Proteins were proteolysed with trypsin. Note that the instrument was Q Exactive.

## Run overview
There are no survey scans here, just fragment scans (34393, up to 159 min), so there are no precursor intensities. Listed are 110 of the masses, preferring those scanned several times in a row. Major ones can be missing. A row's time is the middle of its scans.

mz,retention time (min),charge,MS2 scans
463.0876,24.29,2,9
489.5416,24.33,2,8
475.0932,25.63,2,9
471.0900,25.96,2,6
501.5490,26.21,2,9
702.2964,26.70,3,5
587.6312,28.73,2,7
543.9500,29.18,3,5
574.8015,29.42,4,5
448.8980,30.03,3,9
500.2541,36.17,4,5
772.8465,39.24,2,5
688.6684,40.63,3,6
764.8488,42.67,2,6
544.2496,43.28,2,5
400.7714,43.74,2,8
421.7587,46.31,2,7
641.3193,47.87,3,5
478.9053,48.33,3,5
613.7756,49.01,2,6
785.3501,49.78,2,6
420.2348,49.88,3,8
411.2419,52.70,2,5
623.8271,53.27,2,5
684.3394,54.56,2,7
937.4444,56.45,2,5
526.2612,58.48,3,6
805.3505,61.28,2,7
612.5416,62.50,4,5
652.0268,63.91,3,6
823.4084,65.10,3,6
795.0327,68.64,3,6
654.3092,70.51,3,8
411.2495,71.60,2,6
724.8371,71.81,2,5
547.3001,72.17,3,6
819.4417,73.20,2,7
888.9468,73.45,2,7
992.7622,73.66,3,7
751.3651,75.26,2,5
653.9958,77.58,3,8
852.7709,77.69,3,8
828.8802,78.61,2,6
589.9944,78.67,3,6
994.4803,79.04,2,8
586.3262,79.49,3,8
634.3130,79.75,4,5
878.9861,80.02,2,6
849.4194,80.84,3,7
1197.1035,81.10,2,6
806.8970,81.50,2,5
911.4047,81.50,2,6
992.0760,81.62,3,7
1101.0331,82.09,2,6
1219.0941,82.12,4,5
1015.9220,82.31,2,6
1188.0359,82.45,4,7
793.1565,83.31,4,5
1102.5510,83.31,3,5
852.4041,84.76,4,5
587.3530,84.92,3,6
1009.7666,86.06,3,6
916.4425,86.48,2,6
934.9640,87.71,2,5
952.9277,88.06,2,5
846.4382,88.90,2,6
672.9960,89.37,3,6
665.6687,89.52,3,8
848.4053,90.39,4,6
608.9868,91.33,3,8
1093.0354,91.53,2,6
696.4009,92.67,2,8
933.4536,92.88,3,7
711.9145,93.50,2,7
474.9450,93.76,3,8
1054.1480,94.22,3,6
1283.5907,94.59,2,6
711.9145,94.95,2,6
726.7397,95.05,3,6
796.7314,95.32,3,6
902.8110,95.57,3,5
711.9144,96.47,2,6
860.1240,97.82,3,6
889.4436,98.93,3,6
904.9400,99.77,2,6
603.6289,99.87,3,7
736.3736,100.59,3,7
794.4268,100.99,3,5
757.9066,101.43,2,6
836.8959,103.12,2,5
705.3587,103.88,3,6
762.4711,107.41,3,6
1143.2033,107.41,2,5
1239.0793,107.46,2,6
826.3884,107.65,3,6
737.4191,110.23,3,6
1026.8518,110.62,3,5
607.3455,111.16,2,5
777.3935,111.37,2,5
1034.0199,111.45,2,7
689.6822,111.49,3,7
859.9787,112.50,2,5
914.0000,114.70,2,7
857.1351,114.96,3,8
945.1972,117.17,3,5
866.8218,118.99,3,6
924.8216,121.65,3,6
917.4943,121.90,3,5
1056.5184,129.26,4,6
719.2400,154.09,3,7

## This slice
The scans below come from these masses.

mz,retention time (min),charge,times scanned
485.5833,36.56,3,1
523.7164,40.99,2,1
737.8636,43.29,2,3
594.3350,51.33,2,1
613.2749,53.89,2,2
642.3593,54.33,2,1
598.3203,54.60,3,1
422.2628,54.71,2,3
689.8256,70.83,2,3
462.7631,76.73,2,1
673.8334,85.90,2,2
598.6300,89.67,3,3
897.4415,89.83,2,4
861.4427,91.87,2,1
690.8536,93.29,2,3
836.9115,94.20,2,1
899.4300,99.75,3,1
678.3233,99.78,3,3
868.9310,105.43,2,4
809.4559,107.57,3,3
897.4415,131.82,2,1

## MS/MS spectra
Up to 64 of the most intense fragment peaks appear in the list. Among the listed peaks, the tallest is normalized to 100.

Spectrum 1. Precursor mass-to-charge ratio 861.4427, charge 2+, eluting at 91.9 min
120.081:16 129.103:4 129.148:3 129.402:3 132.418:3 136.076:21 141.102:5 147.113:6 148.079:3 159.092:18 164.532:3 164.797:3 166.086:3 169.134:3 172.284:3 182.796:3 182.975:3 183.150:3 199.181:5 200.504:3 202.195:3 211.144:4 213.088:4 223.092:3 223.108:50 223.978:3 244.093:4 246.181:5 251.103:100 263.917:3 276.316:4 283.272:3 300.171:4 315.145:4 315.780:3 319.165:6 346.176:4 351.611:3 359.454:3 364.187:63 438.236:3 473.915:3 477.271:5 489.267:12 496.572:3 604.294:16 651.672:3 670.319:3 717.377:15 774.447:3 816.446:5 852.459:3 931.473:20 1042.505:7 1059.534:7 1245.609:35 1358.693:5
Top candidate: SYIIWQDVIDNEVK [0.99]
Marked peaks:
m/z 147.113: y1
m/z 246.181: y2
m/z 489.267: y4
m/z 604.294: y5
m/z 717.377: y6
m/z 816.446: y7
m/z 931.473: y8
m/z 1059.534: y9
m/z 1245.609: y10
m/z 1358.693: y11
m/z 251.103: b2
m/z 364.187: b3
m/z 477.271: b4
m/z 129.103: y1-H2O
m/z 1042.505: y9-NH3
m/z 346.176: b3-H2O
m/z 223.108: a2
m/z 244.093: int QD
m/z 300.171: int IW
m/z 315.145: int WQ
m/z 136.076: imm(Y)
m/z 159.092: imm(W)

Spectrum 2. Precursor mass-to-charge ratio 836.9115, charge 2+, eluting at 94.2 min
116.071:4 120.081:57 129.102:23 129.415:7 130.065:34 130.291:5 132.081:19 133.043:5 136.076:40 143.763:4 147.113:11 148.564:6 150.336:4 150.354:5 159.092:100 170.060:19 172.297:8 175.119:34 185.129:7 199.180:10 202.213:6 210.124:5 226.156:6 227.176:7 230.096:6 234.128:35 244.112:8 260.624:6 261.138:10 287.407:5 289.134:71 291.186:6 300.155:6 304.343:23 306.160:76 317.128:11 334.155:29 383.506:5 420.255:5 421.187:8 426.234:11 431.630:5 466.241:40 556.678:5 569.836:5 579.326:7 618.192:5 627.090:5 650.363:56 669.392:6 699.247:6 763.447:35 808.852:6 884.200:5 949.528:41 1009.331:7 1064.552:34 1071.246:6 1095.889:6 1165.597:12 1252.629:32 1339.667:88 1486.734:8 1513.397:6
Top candidate: WFSSTDWIAIYQR [0.99]
Marked peaks:
m/z 175.119: y1
m/z 466.241: y3
m/z 579.326: y4
m/z 650.363: y5
m/z 763.447: y6
m/z 949.528: y7
m/z 1064.552: y8
m/z 1165.597: y9
m/z 1252.629: y10
m/z 1339.667: y11
m/z 1486.734: y12
m/z 334.155: b2
m/z 421.187: b3
m/z 306.160: a2
m/z 185.129: int IA
m/z 120.081: imm(F)
m/z 136.076: imm(Y)
m/z 159.092: imm(W)

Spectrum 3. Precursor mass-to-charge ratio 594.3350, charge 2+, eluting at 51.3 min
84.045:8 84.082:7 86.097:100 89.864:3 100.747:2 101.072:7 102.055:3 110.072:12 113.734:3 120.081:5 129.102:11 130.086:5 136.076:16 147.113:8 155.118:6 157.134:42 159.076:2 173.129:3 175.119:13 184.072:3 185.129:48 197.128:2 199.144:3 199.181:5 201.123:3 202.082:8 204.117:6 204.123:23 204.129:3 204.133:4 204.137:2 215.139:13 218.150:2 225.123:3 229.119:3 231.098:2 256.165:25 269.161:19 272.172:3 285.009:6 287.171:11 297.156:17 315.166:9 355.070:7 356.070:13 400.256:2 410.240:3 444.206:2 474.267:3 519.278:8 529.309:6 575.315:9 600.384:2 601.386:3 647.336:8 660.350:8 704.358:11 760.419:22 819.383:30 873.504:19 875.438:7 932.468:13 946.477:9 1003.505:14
Top candidate: GGSIILQSDVAK [0.99]
Marked peaks:
m/z 147.113: y1
m/z 218.150: y2
m/z 519.278: y5
m/z 647.336: y6
m/z 760.419: y7
m/z 873.504: y8
m/z 202.082: b3
m/z 315.166: b4
m/z 129.102: y1-H2O
m/z 130.086: y1-NH3
m/z 201.123: y2-NH3
m/z 184.072: b3-H2O
m/z 297.156: b4-H2O
m/z 410.240: b5-H2O
m/z 287.171: a4
m/z 444.206: int LQSD
m/z 84.045: imm(Q-NH3)
m/z 84.082: imm(K-NH3)
m/z 86.097: imm(L/I)
m/z 101.072: imm(Q)
Probably co-isolated: LAAIDETGIER, charge 2, m/z 594.32; its peaks: y1 175.119, b2 185.129, b3 256.165, y4 474.267, y5 575.315, y6 704.358, y7 819.383, y8 932.468, y9 1003.505

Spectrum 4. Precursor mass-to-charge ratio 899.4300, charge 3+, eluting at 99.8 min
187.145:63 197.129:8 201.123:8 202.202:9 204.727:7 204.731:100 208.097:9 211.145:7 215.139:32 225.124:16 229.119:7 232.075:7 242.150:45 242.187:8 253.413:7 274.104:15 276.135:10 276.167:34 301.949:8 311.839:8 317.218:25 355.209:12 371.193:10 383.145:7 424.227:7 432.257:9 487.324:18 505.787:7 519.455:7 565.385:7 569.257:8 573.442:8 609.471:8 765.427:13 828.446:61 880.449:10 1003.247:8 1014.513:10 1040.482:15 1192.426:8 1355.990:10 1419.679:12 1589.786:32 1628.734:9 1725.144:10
Top candidate: LTGDWEIQN(deam)WGHMLADPEDGLGIK [0.35]; alternatively LTGDWEIQNWGHMLADPEDGLGIK as its M+1 isotope [0.15]; alternatively LTGDWEIQ(deam)NWGHMLADPEDGLGIK [0.10]
Marked peaks (top candidate):
m/z 317.218: y3
m/z 487.324: y5
m/z 828.446: y8
m/z 1014.513: y10
m/z 215.139: b2
m/z 242.187: y2-H2O
m/z 197.129: b2-H2O
m/z 187.145: a2
m/z 274.104: int TGD
m/z 371.193: int EIQ
m/z 569.257: int PEDGLG

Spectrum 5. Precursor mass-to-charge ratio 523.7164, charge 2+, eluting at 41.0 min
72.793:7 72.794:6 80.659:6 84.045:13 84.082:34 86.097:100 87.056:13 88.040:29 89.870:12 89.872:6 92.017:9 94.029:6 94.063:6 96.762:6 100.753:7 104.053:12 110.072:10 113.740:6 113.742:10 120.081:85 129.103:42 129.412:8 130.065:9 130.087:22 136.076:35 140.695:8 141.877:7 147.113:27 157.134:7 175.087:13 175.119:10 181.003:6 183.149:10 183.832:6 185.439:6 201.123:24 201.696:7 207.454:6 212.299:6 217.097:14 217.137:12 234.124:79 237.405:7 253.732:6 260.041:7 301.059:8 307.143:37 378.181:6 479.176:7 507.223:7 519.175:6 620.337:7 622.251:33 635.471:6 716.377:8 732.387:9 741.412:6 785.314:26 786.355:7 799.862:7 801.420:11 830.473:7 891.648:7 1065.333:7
Top candidate: NFYDEAC(cam)K [0.95]
Marked peaks:
m/z 147.113: y1
m/z 307.143: y2
m/z 378.181: y3
m/z 507.223: y4
m/z 622.251: y5
m/z 785.314: y6
m/z 129.103: y1-H2O
m/z 130.087: y1-NH3
m/z 87.056: a1
m/z 234.124: a2
m/z 479.176: int YDEA
m/z 84.045: imm(E-H2O)
m/z 84.082: imm(K-NH3)
m/z 88.040: imm(D)
m/z 120.081: imm(F)
m/z 136.076: imm(Y)

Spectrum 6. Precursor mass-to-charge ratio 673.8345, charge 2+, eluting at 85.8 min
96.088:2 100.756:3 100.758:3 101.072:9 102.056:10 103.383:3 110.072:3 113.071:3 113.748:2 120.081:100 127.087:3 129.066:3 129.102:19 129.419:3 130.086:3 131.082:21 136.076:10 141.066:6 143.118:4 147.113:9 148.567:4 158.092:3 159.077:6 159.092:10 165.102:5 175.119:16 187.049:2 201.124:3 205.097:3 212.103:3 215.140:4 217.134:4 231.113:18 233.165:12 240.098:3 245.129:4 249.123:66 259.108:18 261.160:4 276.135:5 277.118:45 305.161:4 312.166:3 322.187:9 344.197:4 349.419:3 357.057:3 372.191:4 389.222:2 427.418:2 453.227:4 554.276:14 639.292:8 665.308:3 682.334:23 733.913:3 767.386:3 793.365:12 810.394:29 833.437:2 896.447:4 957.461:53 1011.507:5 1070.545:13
Top candidate: EFIFQQTMFR [0.99]
Marked peaks:
m/z 175.119: y1
m/z 322.187: y2
m/z 453.227: y3
m/z 554.276: y4
m/z 682.334: y5
m/z 810.394: y6
m/z 957.461: y7
m/z 1070.545: y8
m/z 277.118: b2
m/z 158.092: y1-NH3
m/z 305.161: y2-NH3
m/z 793.365: y6-NH3
m/z 259.108: b2-H2O
m/z 372.191: b3-H2O
m/z 102.056: a1
m/z 249.123: a2
m/z 233.165: int FI-CO
m/z 261.160: int FI
m/z 276.135: int FQ
m/z 101.072: imm(Q)
m/z 120.081: imm(F)

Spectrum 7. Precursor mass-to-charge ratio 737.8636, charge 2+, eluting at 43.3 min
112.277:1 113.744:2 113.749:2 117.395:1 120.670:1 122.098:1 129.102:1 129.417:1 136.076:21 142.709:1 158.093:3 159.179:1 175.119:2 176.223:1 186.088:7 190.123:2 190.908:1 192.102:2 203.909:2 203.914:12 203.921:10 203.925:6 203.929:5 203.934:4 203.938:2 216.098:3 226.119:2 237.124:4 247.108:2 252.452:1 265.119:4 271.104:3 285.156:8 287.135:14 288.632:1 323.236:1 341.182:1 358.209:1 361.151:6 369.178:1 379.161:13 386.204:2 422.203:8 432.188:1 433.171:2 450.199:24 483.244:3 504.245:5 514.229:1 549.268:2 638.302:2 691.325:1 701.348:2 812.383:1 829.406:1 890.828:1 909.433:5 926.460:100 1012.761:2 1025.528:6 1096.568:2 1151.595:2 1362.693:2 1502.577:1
Top candidate: YTNAVPQFAGHNR [0.99]
Marked peaks:
m/z 175.119: y1
m/z 483.244: y4
m/z 701.348: y6
m/z 829.406: y7
m/z 926.460: y8
m/z 1025.528: y9
m/z 1096.568: y10
m/z 265.119: b2
m/z 379.161: b3
m/z 450.199: b4
m/z 549.268: b5
m/z 158.093: y1-NH3
m/z 812.383: y7-NH3
m/z 909.433: y8-NH3
m/z 247.108: b2-H2O
m/z 361.151: b3-H2O
m/z 432.188: b4-H2O
m/z 433.171: b4-NH3
m/z 237.124: a2
m/z 422.203: a4
m/z 186.088: int NA
m/z 216.098: int TN
m/z 226.119: int PQ
m/z 285.156: int NAV
m/z 287.135: int TNA
m/z 386.204: int TNAV
m/z 638.302: int PQFAGH
m/z 136.076: imm(Y)

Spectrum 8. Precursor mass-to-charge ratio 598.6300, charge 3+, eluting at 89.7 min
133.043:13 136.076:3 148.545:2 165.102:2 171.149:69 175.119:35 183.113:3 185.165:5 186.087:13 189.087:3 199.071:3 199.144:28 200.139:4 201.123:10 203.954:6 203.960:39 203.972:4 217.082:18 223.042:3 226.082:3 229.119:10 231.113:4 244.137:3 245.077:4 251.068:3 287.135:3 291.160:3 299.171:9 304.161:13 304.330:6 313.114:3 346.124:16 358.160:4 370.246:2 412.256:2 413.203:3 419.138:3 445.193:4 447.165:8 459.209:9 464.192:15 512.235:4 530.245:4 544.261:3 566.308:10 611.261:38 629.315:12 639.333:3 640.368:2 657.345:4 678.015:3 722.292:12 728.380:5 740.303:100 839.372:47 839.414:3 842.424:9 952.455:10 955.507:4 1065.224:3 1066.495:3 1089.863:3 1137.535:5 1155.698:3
Top candidate: VVTDELANLVEFC(cam)ER [0.99]
Marked peaks:
m/z 175.119: y1
m/z 304.161: y2
m/z 464.192: y3
m/z 611.261: y4
m/z 740.303: y5
m/z 839.372: y6
m/z 952.455: y7
m/z 1066.495: y8
m/z 1137.535: y9
m/z 199.144: b2
m/z 544.261: b5
m/z 657.345: b6
m/z 728.380: b7
m/z 842.424: b8
m/z 955.507: b9
m/z 287.135: y2-NH3
m/z 447.165: y3-NH3
m/z 722.292: y5-H2O
m/z 639.333: b6-H2O
m/z 171.149: a2
m/z 183.113: int VT-H2O
m/z 186.087: int AN
m/z 189.087: int TD-CO
m/z 199.071: int TD-H2O
m/z 201.123: int VT
m/z 217.082: int TD
m/z 229.119: int VE
m/z 245.077: int DE
m/z 299.171: int LAN
m/z 346.124: int TDE
m/z 358.160: int DEL
m/z 412.256: int LANL
m/z 445.193: int VTDE
m/z 459.209: int TDEL
m/z 133.043: imm(C(cam))

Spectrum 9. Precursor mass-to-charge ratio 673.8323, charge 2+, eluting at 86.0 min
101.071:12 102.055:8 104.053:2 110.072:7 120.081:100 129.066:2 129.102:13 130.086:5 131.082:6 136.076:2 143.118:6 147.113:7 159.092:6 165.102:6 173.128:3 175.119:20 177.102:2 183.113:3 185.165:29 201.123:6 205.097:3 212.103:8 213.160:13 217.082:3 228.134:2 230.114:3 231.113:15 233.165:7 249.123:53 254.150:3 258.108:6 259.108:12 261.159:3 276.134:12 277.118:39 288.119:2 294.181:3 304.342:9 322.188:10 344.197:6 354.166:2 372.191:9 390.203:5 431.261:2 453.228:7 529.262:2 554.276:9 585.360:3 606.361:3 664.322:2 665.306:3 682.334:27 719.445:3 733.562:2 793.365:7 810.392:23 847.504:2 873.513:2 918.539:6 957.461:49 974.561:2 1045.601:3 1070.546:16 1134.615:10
Same precursor as scan 6 and at about the same time. The peaks in common include that scan's y1, y2, y3, y4, y5, y6, y7 and y8.
Top candidate: EFIFQQTMFR [0.99]
Marked peaks:
m/z 175.119: y1
m/z 322.188: y2
m/z 453.228: y3
m/z 554.276: y4
m/z 682.334: y5
m/z 810.392: y6
m/z 957.461: y7
m/z 1070.546: y8
m/z 277.118: b2
m/z 390.203: b3
m/z 664.322: y5-H2O
m/z 793.365: y6-NH3
m/z 259.108: b2-H2O
m/z 372.191: b3-H2O
m/z 102.055: a1
m/z 249.123: a2
m/z 212.103: int QT-H2O
m/z 230.114: int QT
m/z 233.165: int FI-CO
m/z 261.159: int FI
m/z 276.134: int FQ
m/z 101.071: imm(Q)
m/z 104.053: imm(M)
m/z 120.081: imm(F)
Probably co-isolated: VLSEAQILQAFK, charge 2, m/z 673.89; its peaks: y1 147.113, b2 213.160, y2 294.181, y5 606.361, y6 719.445, y7 847.504, y8 918.539, y10 1134.615

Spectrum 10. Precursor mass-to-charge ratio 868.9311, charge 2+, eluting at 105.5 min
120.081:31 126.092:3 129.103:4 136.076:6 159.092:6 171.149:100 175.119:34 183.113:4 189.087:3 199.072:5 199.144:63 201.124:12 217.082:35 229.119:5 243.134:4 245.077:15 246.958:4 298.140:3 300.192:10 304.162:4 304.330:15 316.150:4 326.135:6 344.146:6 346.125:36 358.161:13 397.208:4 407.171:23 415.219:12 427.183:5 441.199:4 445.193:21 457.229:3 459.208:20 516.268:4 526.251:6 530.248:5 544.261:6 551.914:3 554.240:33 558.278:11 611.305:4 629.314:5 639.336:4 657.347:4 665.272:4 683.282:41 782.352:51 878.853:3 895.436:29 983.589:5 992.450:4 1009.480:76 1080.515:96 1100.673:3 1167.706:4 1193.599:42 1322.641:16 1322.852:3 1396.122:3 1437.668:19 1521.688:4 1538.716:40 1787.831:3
Against scan 8, this peptide measures about 57.02 Da lighter. Recurring here: scan 8's b2, b5, b6, y1 and y2. Moved by the same mass: that scan's y3 to 407.171, y4 to 554.240, y5 to 683.282, y6 to 782.352, y7 to 895.436.
Top candidate: VVTDELANLVEFCER [0.99]
Marked peaks:
m/z 175.119: y1
m/z 304.162: y2
m/z 407.171: y3
m/z 554.240: y4
m/z 683.282: y5
m/z 782.352: y6
m/z 895.436: y7
m/z 1009.480: y8
m/z 1080.515: y9
m/z 1193.599: y10
m/z 1322.641: y11
m/z 1437.668: y12
m/z 1538.716: y13
m/z 199.144: b2
m/z 300.192: b3
m/z 415.219: b4
m/z 544.261: b5
m/z 657.347: b6
m/z 665.272: y5-H2O
m/z 992.450: y8-NH3
m/z 1521.688: y13-NH3
m/z 397.208: b4-H2O
m/z 526.251: b5-H2O
m/z 639.336: b6-H2O
m/z 171.149: a2
m/z 516.268: a5
m/z 183.113: int VT-H2O
m/z 189.087: int TD-CO
m/z 199.072: int TD-H2O
m/z 201.124: int VT
m/z 217.082: int TD
m/z 229.119: int VE
m/z 243.134: int EL
m/z 245.077: int DE
m/z 298.140: int VTD-H2O
m/z 316.150: int VTD
m/z 346.125: int TDE
m/z 358.161: int DEL
m/z 445.193: int VTDE
m/z 459.208: int TDEL
m/z 120.081: imm(F)

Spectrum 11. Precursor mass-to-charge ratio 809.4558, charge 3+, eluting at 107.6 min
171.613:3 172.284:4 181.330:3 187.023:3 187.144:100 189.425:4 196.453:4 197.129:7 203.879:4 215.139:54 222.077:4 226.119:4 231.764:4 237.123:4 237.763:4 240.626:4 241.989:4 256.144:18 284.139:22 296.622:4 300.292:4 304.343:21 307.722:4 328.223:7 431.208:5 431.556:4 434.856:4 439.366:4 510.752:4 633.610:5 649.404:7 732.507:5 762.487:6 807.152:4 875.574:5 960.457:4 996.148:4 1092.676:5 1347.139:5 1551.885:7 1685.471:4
Top candidate: TIITYPWFQNSSIILFLNKK [0.90]
Marked peaks:
m/z 649.404: y5
m/z 762.487: y6
m/z 875.574: y7
m/z 1551.885: y13
m/z 215.139: b2
m/z 328.223: b3
m/z 197.129: b2-H2O
m/z 187.144: a2
m/z 256.144: int PW-CO
m/z 284.139: int PW
m/z 431.208: int PWF

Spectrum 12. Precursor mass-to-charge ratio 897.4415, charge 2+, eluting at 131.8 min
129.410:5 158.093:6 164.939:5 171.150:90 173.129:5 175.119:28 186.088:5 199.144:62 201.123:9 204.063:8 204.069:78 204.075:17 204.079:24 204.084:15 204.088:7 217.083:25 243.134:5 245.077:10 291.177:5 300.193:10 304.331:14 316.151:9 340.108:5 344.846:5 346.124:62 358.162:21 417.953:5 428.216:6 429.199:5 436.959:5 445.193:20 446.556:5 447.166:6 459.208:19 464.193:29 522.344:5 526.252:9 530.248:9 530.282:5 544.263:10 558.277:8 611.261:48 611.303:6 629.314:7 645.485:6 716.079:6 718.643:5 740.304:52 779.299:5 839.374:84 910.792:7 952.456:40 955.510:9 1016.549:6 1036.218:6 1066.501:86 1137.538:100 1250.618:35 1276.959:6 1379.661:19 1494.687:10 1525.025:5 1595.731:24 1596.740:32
Same neutral mass as scan 8, in a different charge state, but 42 min later. Shared peaks include that scan's y1, y3, y4, y5, y6, y7, y8 and y9.
Top candidate: VVTDELANLVEFC(cam)ER [0.99]
Marked peaks:
m/z 175.119: y1
m/z 464.193: y3
m/z 611.261: y4
m/z 740.304: y5
m/z 839.374: y6
m/z 952.456: y7
m/z 1066.501: y8
m/z 1137.538: y9
m/z 1250.618: y10
m/z 1379.661: y11
m/z 1494.687: y12
m/z 1595.731: y13
m/z 199.144: b2
m/z 300.193: b3
m/z 544.263: b5
m/z 955.510: b9
m/z 158.093: y1-NH3
m/z 447.166: y3-NH3
m/z 526.252: b5-H2O
m/z 171.150: a2
m/z 173.129: int VT-CO
m/z 186.088: int AN
m/z 201.123: int VT
m/z 217.083: int TD
m/z 243.134: int EL
m/z 245.077: int DE
m/z 316.151: int VTD
m/z 346.124: int TDE
m/z 358.162: int DEL
m/z 428.216: int ELAN
m/z 429.199: int DELA
m/z 445.193: int VTDE
m/z 459.208: int TDEL
m/z 1596.740: y13 13C

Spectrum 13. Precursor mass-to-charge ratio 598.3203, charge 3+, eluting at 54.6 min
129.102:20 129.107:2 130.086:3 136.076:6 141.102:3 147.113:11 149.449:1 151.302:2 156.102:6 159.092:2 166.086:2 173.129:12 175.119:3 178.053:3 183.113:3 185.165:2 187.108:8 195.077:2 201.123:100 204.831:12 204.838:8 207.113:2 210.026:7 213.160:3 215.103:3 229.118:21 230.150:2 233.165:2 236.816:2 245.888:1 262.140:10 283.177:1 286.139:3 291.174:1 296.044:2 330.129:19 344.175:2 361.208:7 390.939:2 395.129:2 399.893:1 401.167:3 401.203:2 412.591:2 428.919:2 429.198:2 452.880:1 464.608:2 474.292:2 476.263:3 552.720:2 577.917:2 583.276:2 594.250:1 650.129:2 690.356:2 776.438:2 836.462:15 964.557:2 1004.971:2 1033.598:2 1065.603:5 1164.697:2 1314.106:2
Top candidate: DIVDDVATKPQHIVDK [0.99]
Marked peaks:
m/z 147.113: y1
m/z 262.140: y2
m/z 361.208: y3
m/z 474.292: y4
m/z 836.462: y7
m/z 964.557: y8
m/z 1065.603: y9
m/z 229.118: b2
m/z 129.102: y1-H2O
m/z 130.086: y1-NH3
m/z 201.123: a2
m/z 185.165: int IV-CO
m/z 187.108: int VD-CO
m/z 213.160: int IV
m/z 215.103: int VD
m/z 230.150: int TK
m/z 286.139: int DVA
m/z 330.129: int VDD
m/z 401.167: int DDVA
m/z 429.198: int VDDV
m/z 476.263: int PQHI
m/z 690.356: int PQHIVD

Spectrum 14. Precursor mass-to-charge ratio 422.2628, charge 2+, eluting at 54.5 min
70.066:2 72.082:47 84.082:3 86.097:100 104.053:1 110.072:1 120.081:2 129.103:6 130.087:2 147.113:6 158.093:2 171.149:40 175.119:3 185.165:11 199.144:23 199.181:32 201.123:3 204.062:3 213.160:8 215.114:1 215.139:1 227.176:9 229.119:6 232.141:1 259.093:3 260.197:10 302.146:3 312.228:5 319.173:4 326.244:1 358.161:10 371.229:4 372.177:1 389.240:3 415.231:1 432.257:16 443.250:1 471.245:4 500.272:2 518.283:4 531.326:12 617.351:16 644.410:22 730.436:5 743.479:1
Top candidate: LLVEEIK [0.95]
Marked peaks:
m/z 147.113: y1
m/z 260.197: y2
m/z 389.240: y3
m/z 518.283: y4
m/z 617.351: y5
m/z 730.436: y6
m/z 227.176: b2
m/z 326.244: b3
m/z 129.103: y1-H2O
m/z 130.087: y1-NH3
m/z 371.229: y3-H2O
m/z 500.272: y4-H2O
m/z 199.181: a2
m/z 185.165: int LV-CO
m/z 201.123: int VE-CO
m/z 213.160: int LV
m/z 229.119: int VE
m/z 259.093: int EE
m/z 358.161: int VEE
m/z 372.177: int EEI
m/z 471.245: int LVEE
m/z 72.082: imm(V)
m/z 84.082: imm(K-NH3)
m/z 86.097: imm(L/I)

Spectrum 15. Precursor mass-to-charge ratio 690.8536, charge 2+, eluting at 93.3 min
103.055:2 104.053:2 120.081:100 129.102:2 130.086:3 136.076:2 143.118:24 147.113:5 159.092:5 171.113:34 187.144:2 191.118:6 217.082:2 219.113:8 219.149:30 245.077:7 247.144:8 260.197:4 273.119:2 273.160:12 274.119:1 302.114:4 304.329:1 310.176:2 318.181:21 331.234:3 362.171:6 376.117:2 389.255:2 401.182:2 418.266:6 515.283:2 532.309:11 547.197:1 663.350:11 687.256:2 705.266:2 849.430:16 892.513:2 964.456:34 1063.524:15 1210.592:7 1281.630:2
Top candidate: VAFVDWMNSALK [0.99]
Marked peaks:
m/z 147.113: y1
m/z 260.197: y2
m/z 331.234: y3
m/z 418.266: y4
m/z 532.309: y5
m/z 663.350: y6
m/z 849.430: y7
m/z 964.456: y8
m/z 1063.524: y9
m/z 1210.592: y10
m/z 1281.630: y11
m/z 171.113: b2
m/z 318.181: b3
m/z 129.102: y1-H2O
m/z 130.086: y1-NH3
m/z 515.283: y5-NH3
m/z 143.118: a2
m/z 191.118: int AF-CO
m/z 219.113: int AF
m/z 219.149: int FV-CO
m/z 247.144: int FV
m/z 273.119: int NSA
m/z 274.119: int DW-CO
m/z 302.114: int DW
m/z 362.171: int FVD
m/z 401.182: int VDW
m/z 547.197: int DWMN
m/z 104.053: imm(M)
m/z 120.081: imm(F)
m/z 159.092: imm(W)

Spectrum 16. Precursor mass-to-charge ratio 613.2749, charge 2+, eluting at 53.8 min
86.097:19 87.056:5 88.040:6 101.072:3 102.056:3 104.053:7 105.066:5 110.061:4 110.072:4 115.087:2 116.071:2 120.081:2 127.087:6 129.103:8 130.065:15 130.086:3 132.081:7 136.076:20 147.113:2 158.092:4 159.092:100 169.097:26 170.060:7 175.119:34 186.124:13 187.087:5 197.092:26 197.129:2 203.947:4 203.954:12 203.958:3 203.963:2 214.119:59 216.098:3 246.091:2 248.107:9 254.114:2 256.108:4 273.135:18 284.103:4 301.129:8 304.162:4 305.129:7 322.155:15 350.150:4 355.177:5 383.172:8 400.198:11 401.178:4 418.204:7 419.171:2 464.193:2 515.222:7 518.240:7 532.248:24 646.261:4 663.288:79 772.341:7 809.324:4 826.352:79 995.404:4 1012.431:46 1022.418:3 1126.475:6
Top candidate: VNWYMNNER [0.99]
Marked peaks:
m/z 175.119: y1
m/z 304.162: y2
m/z 418.204: y3
m/z 532.248: y4
m/z 663.288: y5
m/z 826.352: y6
m/z 1012.431: y7
m/z 1126.475: y8
m/z 214.119: b2
m/z 400.198: b3
m/z 158.092: y1-NH3
m/z 401.178: y3-NH3
m/z 515.222: y4-NH3
m/z 646.261: y5-NH3
m/z 809.324: y6-NH3
m/z 995.404: y7-NH3
m/z 197.092: b2-NH3
m/z 383.172: b3-NH3
m/z 186.124: a2
m/z 246.091: int MN
m/z 273.135: int NW-CO
m/z 301.129: int NW
m/z 322.155: int WY-CO
m/z 350.150: int WY
m/z 464.193: int NWY
m/z 87.056: imm(N)
m/z 102.056: imm(E)
m/z 104.053: imm(M)
m/z 136.076: imm(Y)
m/z 159.092: imm(W)

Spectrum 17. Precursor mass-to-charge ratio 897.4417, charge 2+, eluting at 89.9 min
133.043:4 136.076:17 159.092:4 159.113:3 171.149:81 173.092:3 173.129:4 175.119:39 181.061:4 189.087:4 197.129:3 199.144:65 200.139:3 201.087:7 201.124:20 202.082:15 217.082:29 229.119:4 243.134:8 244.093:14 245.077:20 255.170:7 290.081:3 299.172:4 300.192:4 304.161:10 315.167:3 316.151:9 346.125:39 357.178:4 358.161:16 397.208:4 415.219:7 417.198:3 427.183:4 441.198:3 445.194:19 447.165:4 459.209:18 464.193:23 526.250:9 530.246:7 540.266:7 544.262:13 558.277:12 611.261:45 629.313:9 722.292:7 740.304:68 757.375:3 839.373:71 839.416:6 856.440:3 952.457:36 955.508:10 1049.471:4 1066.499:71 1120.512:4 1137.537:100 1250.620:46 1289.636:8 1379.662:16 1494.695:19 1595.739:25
Same precursor as scan 12, but 42 min earlier. The peaks in common include that scan's y6, y7, y8, y9, y10, y11, y12 and y13.
Top candidate: VVTDELANLVEFC(cam)ER [0.99]
Marked peaks:
m/z 175.119: y1
m/z 304.161: y2
m/z 464.193: y3
m/z 611.261: y4
m/z 740.304: y5
m/z 839.373: y6
m/z 952.457: y7
m/z 1066.499: y8
m/z 1137.537: y9
m/z 1250.620: y10
m/z 1379.662: y11
m/z 1494.695: y12
m/z 1595.739: y13
m/z 199.144: b2
m/z 300.192: b3
m/z 415.219: b4
m/z 544.262: b5
m/z 955.508: b9
m/z 447.165: y3-NH3
m/z 722.292: y5-H2O
m/z 1049.471: y8-NH3
m/z 1120.512: y9-NH3
m/z 397.208: b4-H2O
m/z 526.250: b5-H2O
m/z 171.149: a2
m/z 173.129: int VT-CO
m/z 189.087: int TD-CO
m/z 201.124: int VT
m/z 217.082: int TD
m/z 229.119: int VE
m/z 243.134: int EL
m/z 245.077: int DE
m/z 290.081: int C(cam)E
m/z 299.172: int LAN
m/z 316.151: int VTD
m/z 346.125: int TDE
m/z 358.161: int DEL
m/z 445.194: int VTDE
m/z 459.209: int TDEL
m/z 133.043: imm(C(cam))

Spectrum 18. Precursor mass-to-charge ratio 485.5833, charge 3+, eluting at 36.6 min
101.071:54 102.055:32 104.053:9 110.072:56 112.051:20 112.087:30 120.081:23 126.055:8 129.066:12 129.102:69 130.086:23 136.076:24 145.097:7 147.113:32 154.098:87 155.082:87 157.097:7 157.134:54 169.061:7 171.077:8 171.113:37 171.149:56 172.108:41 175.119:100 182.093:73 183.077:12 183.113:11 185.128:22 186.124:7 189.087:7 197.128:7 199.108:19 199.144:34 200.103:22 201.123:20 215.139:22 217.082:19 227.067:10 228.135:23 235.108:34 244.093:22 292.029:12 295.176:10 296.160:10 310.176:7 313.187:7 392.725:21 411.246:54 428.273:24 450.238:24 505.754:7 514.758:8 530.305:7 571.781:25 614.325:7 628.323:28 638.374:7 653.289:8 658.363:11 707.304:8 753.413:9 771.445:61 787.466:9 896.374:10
Top candidate: QALNEDENLPRR [0.99]
Marked peaks:
m/z 175.119: y1
m/z 428.273: y3
m/z 392.725: y6++
m/z 450.238: y7++
m/z 514.758: y8++
m/z 571.781: y9++
m/z 628.323: y10++
m/z 200.103: b2
m/z 313.187: b3
m/z 411.246: y3-NH3
m/z 638.374: y5-NH3
m/z 505.754: y8-H2O++
m/z 182.093: b2-H2O
m/z 183.077: b2-NH3
m/z 295.176: b3-H2O
m/z 296.160: b3-NH3
m/z 653.289: b6-H2O
m/z 896.374: b8-H2O
m/z 101.071: a1
m/z 172.108: a2
m/z 102.055: imm(E)
m/z 112.087: imm(R-NH3)

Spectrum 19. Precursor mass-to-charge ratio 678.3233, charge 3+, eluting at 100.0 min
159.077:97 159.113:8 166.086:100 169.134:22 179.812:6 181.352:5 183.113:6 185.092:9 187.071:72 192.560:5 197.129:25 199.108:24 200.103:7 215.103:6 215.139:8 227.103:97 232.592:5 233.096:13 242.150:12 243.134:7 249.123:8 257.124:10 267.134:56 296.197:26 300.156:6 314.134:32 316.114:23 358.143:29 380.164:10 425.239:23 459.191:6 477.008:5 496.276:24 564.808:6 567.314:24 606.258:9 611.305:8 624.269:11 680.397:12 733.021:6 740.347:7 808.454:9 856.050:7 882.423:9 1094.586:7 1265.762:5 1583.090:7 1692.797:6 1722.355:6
Top candidate: DAEPVVEAALQQASPEMTF [0.90]
Marked peaks:
m/z 166.086: y1
m/z 267.134: y2
m/z 624.269: y5
m/z 187.071: b2
m/z 316.114: b3
m/z 611.305: b6
m/z 740.347: b7
m/z 882.423: b9
m/z 249.123: y2-H2O
m/z 380.164: y3-H2O
m/z 606.258: y5-H2O
m/z 159.077: a2
m/z 169.134: int PV-CO
m/z 185.092: int SP
m/z 197.129: int PV
m/z 199.108: int EP-CO
m/z 200.103: int QA
m/z 227.103: int EP
m/z 233.096: int MT
m/z 242.150: int LQ
m/z 257.124: int QQ
m/z 296.197: int PVV
m/z 300.156: int VEA
m/z 314.134: int SPE
m/z 358.143: int PEM
m/z 425.239: int EPVV
m/z 459.191: int PEMT
m/z 496.276: int PVVEA
m/z 567.314: int PVVEAA

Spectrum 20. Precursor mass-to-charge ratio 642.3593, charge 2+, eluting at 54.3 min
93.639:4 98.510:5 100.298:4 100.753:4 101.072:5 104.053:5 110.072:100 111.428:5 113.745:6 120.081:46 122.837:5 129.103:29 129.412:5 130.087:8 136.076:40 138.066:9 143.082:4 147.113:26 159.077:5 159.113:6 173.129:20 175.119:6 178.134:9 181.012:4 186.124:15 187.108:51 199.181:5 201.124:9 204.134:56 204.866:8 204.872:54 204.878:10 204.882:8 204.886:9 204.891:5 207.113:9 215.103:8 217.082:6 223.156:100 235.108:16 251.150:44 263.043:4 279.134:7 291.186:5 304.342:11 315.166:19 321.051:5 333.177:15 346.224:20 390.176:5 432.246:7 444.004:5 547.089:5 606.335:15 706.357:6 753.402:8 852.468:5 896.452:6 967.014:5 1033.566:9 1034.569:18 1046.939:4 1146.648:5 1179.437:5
Top candidate: HILNQFVVEGK [0.99]
Marked peaks:
m/z 147.113: y1
m/z 204.134: y2
m/z 333.177: y3
m/z 432.246: y4
m/z 1033.566: y9
m/z 1146.648: y10
m/z 251.150: b2
m/z 606.335: b5
m/z 753.402: b6
m/z 852.468: b7
m/z 129.103: y1-H2O
m/z 130.087: y1-NH3
m/z 186.124: y2-H2O
m/z 187.108: y2-NH3
m/z 315.166: y3-H2O
m/z 346.224: b3-H2O
m/z 223.156: a2
m/z 390.176: int NQF
m/z 101.072: imm(Q)
m/z 110.072: imm(H)
m/z 120.081: imm(F)

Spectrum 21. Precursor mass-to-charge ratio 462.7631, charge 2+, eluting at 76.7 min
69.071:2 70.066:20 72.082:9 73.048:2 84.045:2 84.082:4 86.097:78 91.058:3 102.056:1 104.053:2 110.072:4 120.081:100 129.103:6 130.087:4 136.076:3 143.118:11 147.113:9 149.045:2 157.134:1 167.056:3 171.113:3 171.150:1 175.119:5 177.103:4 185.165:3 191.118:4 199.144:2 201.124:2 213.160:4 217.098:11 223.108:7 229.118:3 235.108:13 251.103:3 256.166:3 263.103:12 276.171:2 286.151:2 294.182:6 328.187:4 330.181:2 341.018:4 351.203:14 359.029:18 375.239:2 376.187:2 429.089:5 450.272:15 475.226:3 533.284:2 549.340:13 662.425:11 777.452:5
Top candidate: FDIVVGFK [0.99]
Marked peaks:
m/z 147.113: y1
m/z 294.182: y2
m/z 351.203: y3
m/z 450.272: y4
m/z 549.340: y5
m/z 662.425: y6
m/z 777.452: y7
m/z 263.103: b2
m/z 376.187: b3
m/z 129.103: y1-H2O
m/z 130.087: y1-NH3
m/z 276.171: y2-H2O
m/z 235.108: a2
m/z 171.150: int VV-CO
m/z 185.165: int IV-CO
m/z 199.144: int VV
m/z 201.124: int DI-CO
m/z 213.160: int IV
m/z 229.118: int DI
m/z 256.166: int VVG
m/z 328.187: int DIV
m/z 72.082: imm(V)
m/z 84.082: imm(K-NH3)
m/z 86.097: imm(L/I)
m/z 120.081: imm(F)

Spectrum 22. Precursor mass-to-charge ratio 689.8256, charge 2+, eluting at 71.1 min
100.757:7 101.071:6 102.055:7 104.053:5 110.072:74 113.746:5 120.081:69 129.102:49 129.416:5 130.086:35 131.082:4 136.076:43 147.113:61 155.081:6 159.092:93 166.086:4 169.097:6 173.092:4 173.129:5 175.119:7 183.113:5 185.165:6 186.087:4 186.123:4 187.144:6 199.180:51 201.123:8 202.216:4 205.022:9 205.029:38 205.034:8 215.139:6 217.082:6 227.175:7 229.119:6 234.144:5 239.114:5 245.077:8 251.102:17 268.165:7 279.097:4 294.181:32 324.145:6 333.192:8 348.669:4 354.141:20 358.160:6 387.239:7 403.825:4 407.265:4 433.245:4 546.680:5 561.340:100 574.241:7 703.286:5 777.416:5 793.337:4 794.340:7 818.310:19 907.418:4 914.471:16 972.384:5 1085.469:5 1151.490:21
Top candidate: DYWHTDPGLFK [0.99]
Marked peaks:
m/z 147.113: y1
m/z 294.181: y2
m/z 407.265: y3
m/z 561.340: y5
m/z 777.416: y7
m/z 914.471: y8
m/z 279.097: b2
m/z 703.286: b5
m/z 818.310: b6
m/z 972.384: b8
m/z 1085.469: b9
m/z 129.102: y1-H2O
m/z 130.086: y1-NH3
m/z 251.102: a2
m/z 155.081: int PG
m/z 217.082: int TD
m/z 239.114: int HT
m/z 268.165: int PGL
m/z 324.145: int WH
m/z 354.141: int HTD
m/z 110.072: imm(H)
m/z 120.081: imm(F)
m/z 136.076: imm(Y)
m/z 159.092: imm(W)

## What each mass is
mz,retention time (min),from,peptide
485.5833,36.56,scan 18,QALNEDENLPRR
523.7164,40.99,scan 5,NFYDEAC(cam)K
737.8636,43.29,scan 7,YTNAVPQFAGHNR
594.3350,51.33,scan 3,GGSIILQSDVAK
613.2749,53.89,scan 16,VNWYMNNER
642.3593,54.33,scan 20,HILNQFVVEGK
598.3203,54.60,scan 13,DIVDDVATKPQHIVDK
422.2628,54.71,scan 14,LLVEEIK
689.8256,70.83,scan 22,DYWHTDPGLFK
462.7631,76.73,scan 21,FDIVVGFK
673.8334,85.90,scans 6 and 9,EFIFQQTMFR
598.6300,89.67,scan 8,VVTDELANLVEFC(cam)ER
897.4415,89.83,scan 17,VVTDELANLVEFC(cam)ER
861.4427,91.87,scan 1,SYIIWQDVIDNEVK
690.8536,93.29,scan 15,VAFVDWMNSALK
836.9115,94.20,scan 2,WFSSTDWIAIYQR
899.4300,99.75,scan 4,LTGDWEIQN(deam)WGHMLADPEDGLGIK (only a guess)
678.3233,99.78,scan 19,DAEPVVEAALQQASPEMTF
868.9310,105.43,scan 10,VVTDELANLVEFCER
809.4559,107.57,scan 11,TIITYPWFQNSSIILFLNKK
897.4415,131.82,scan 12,VVTDELANLVEFC(cam)ER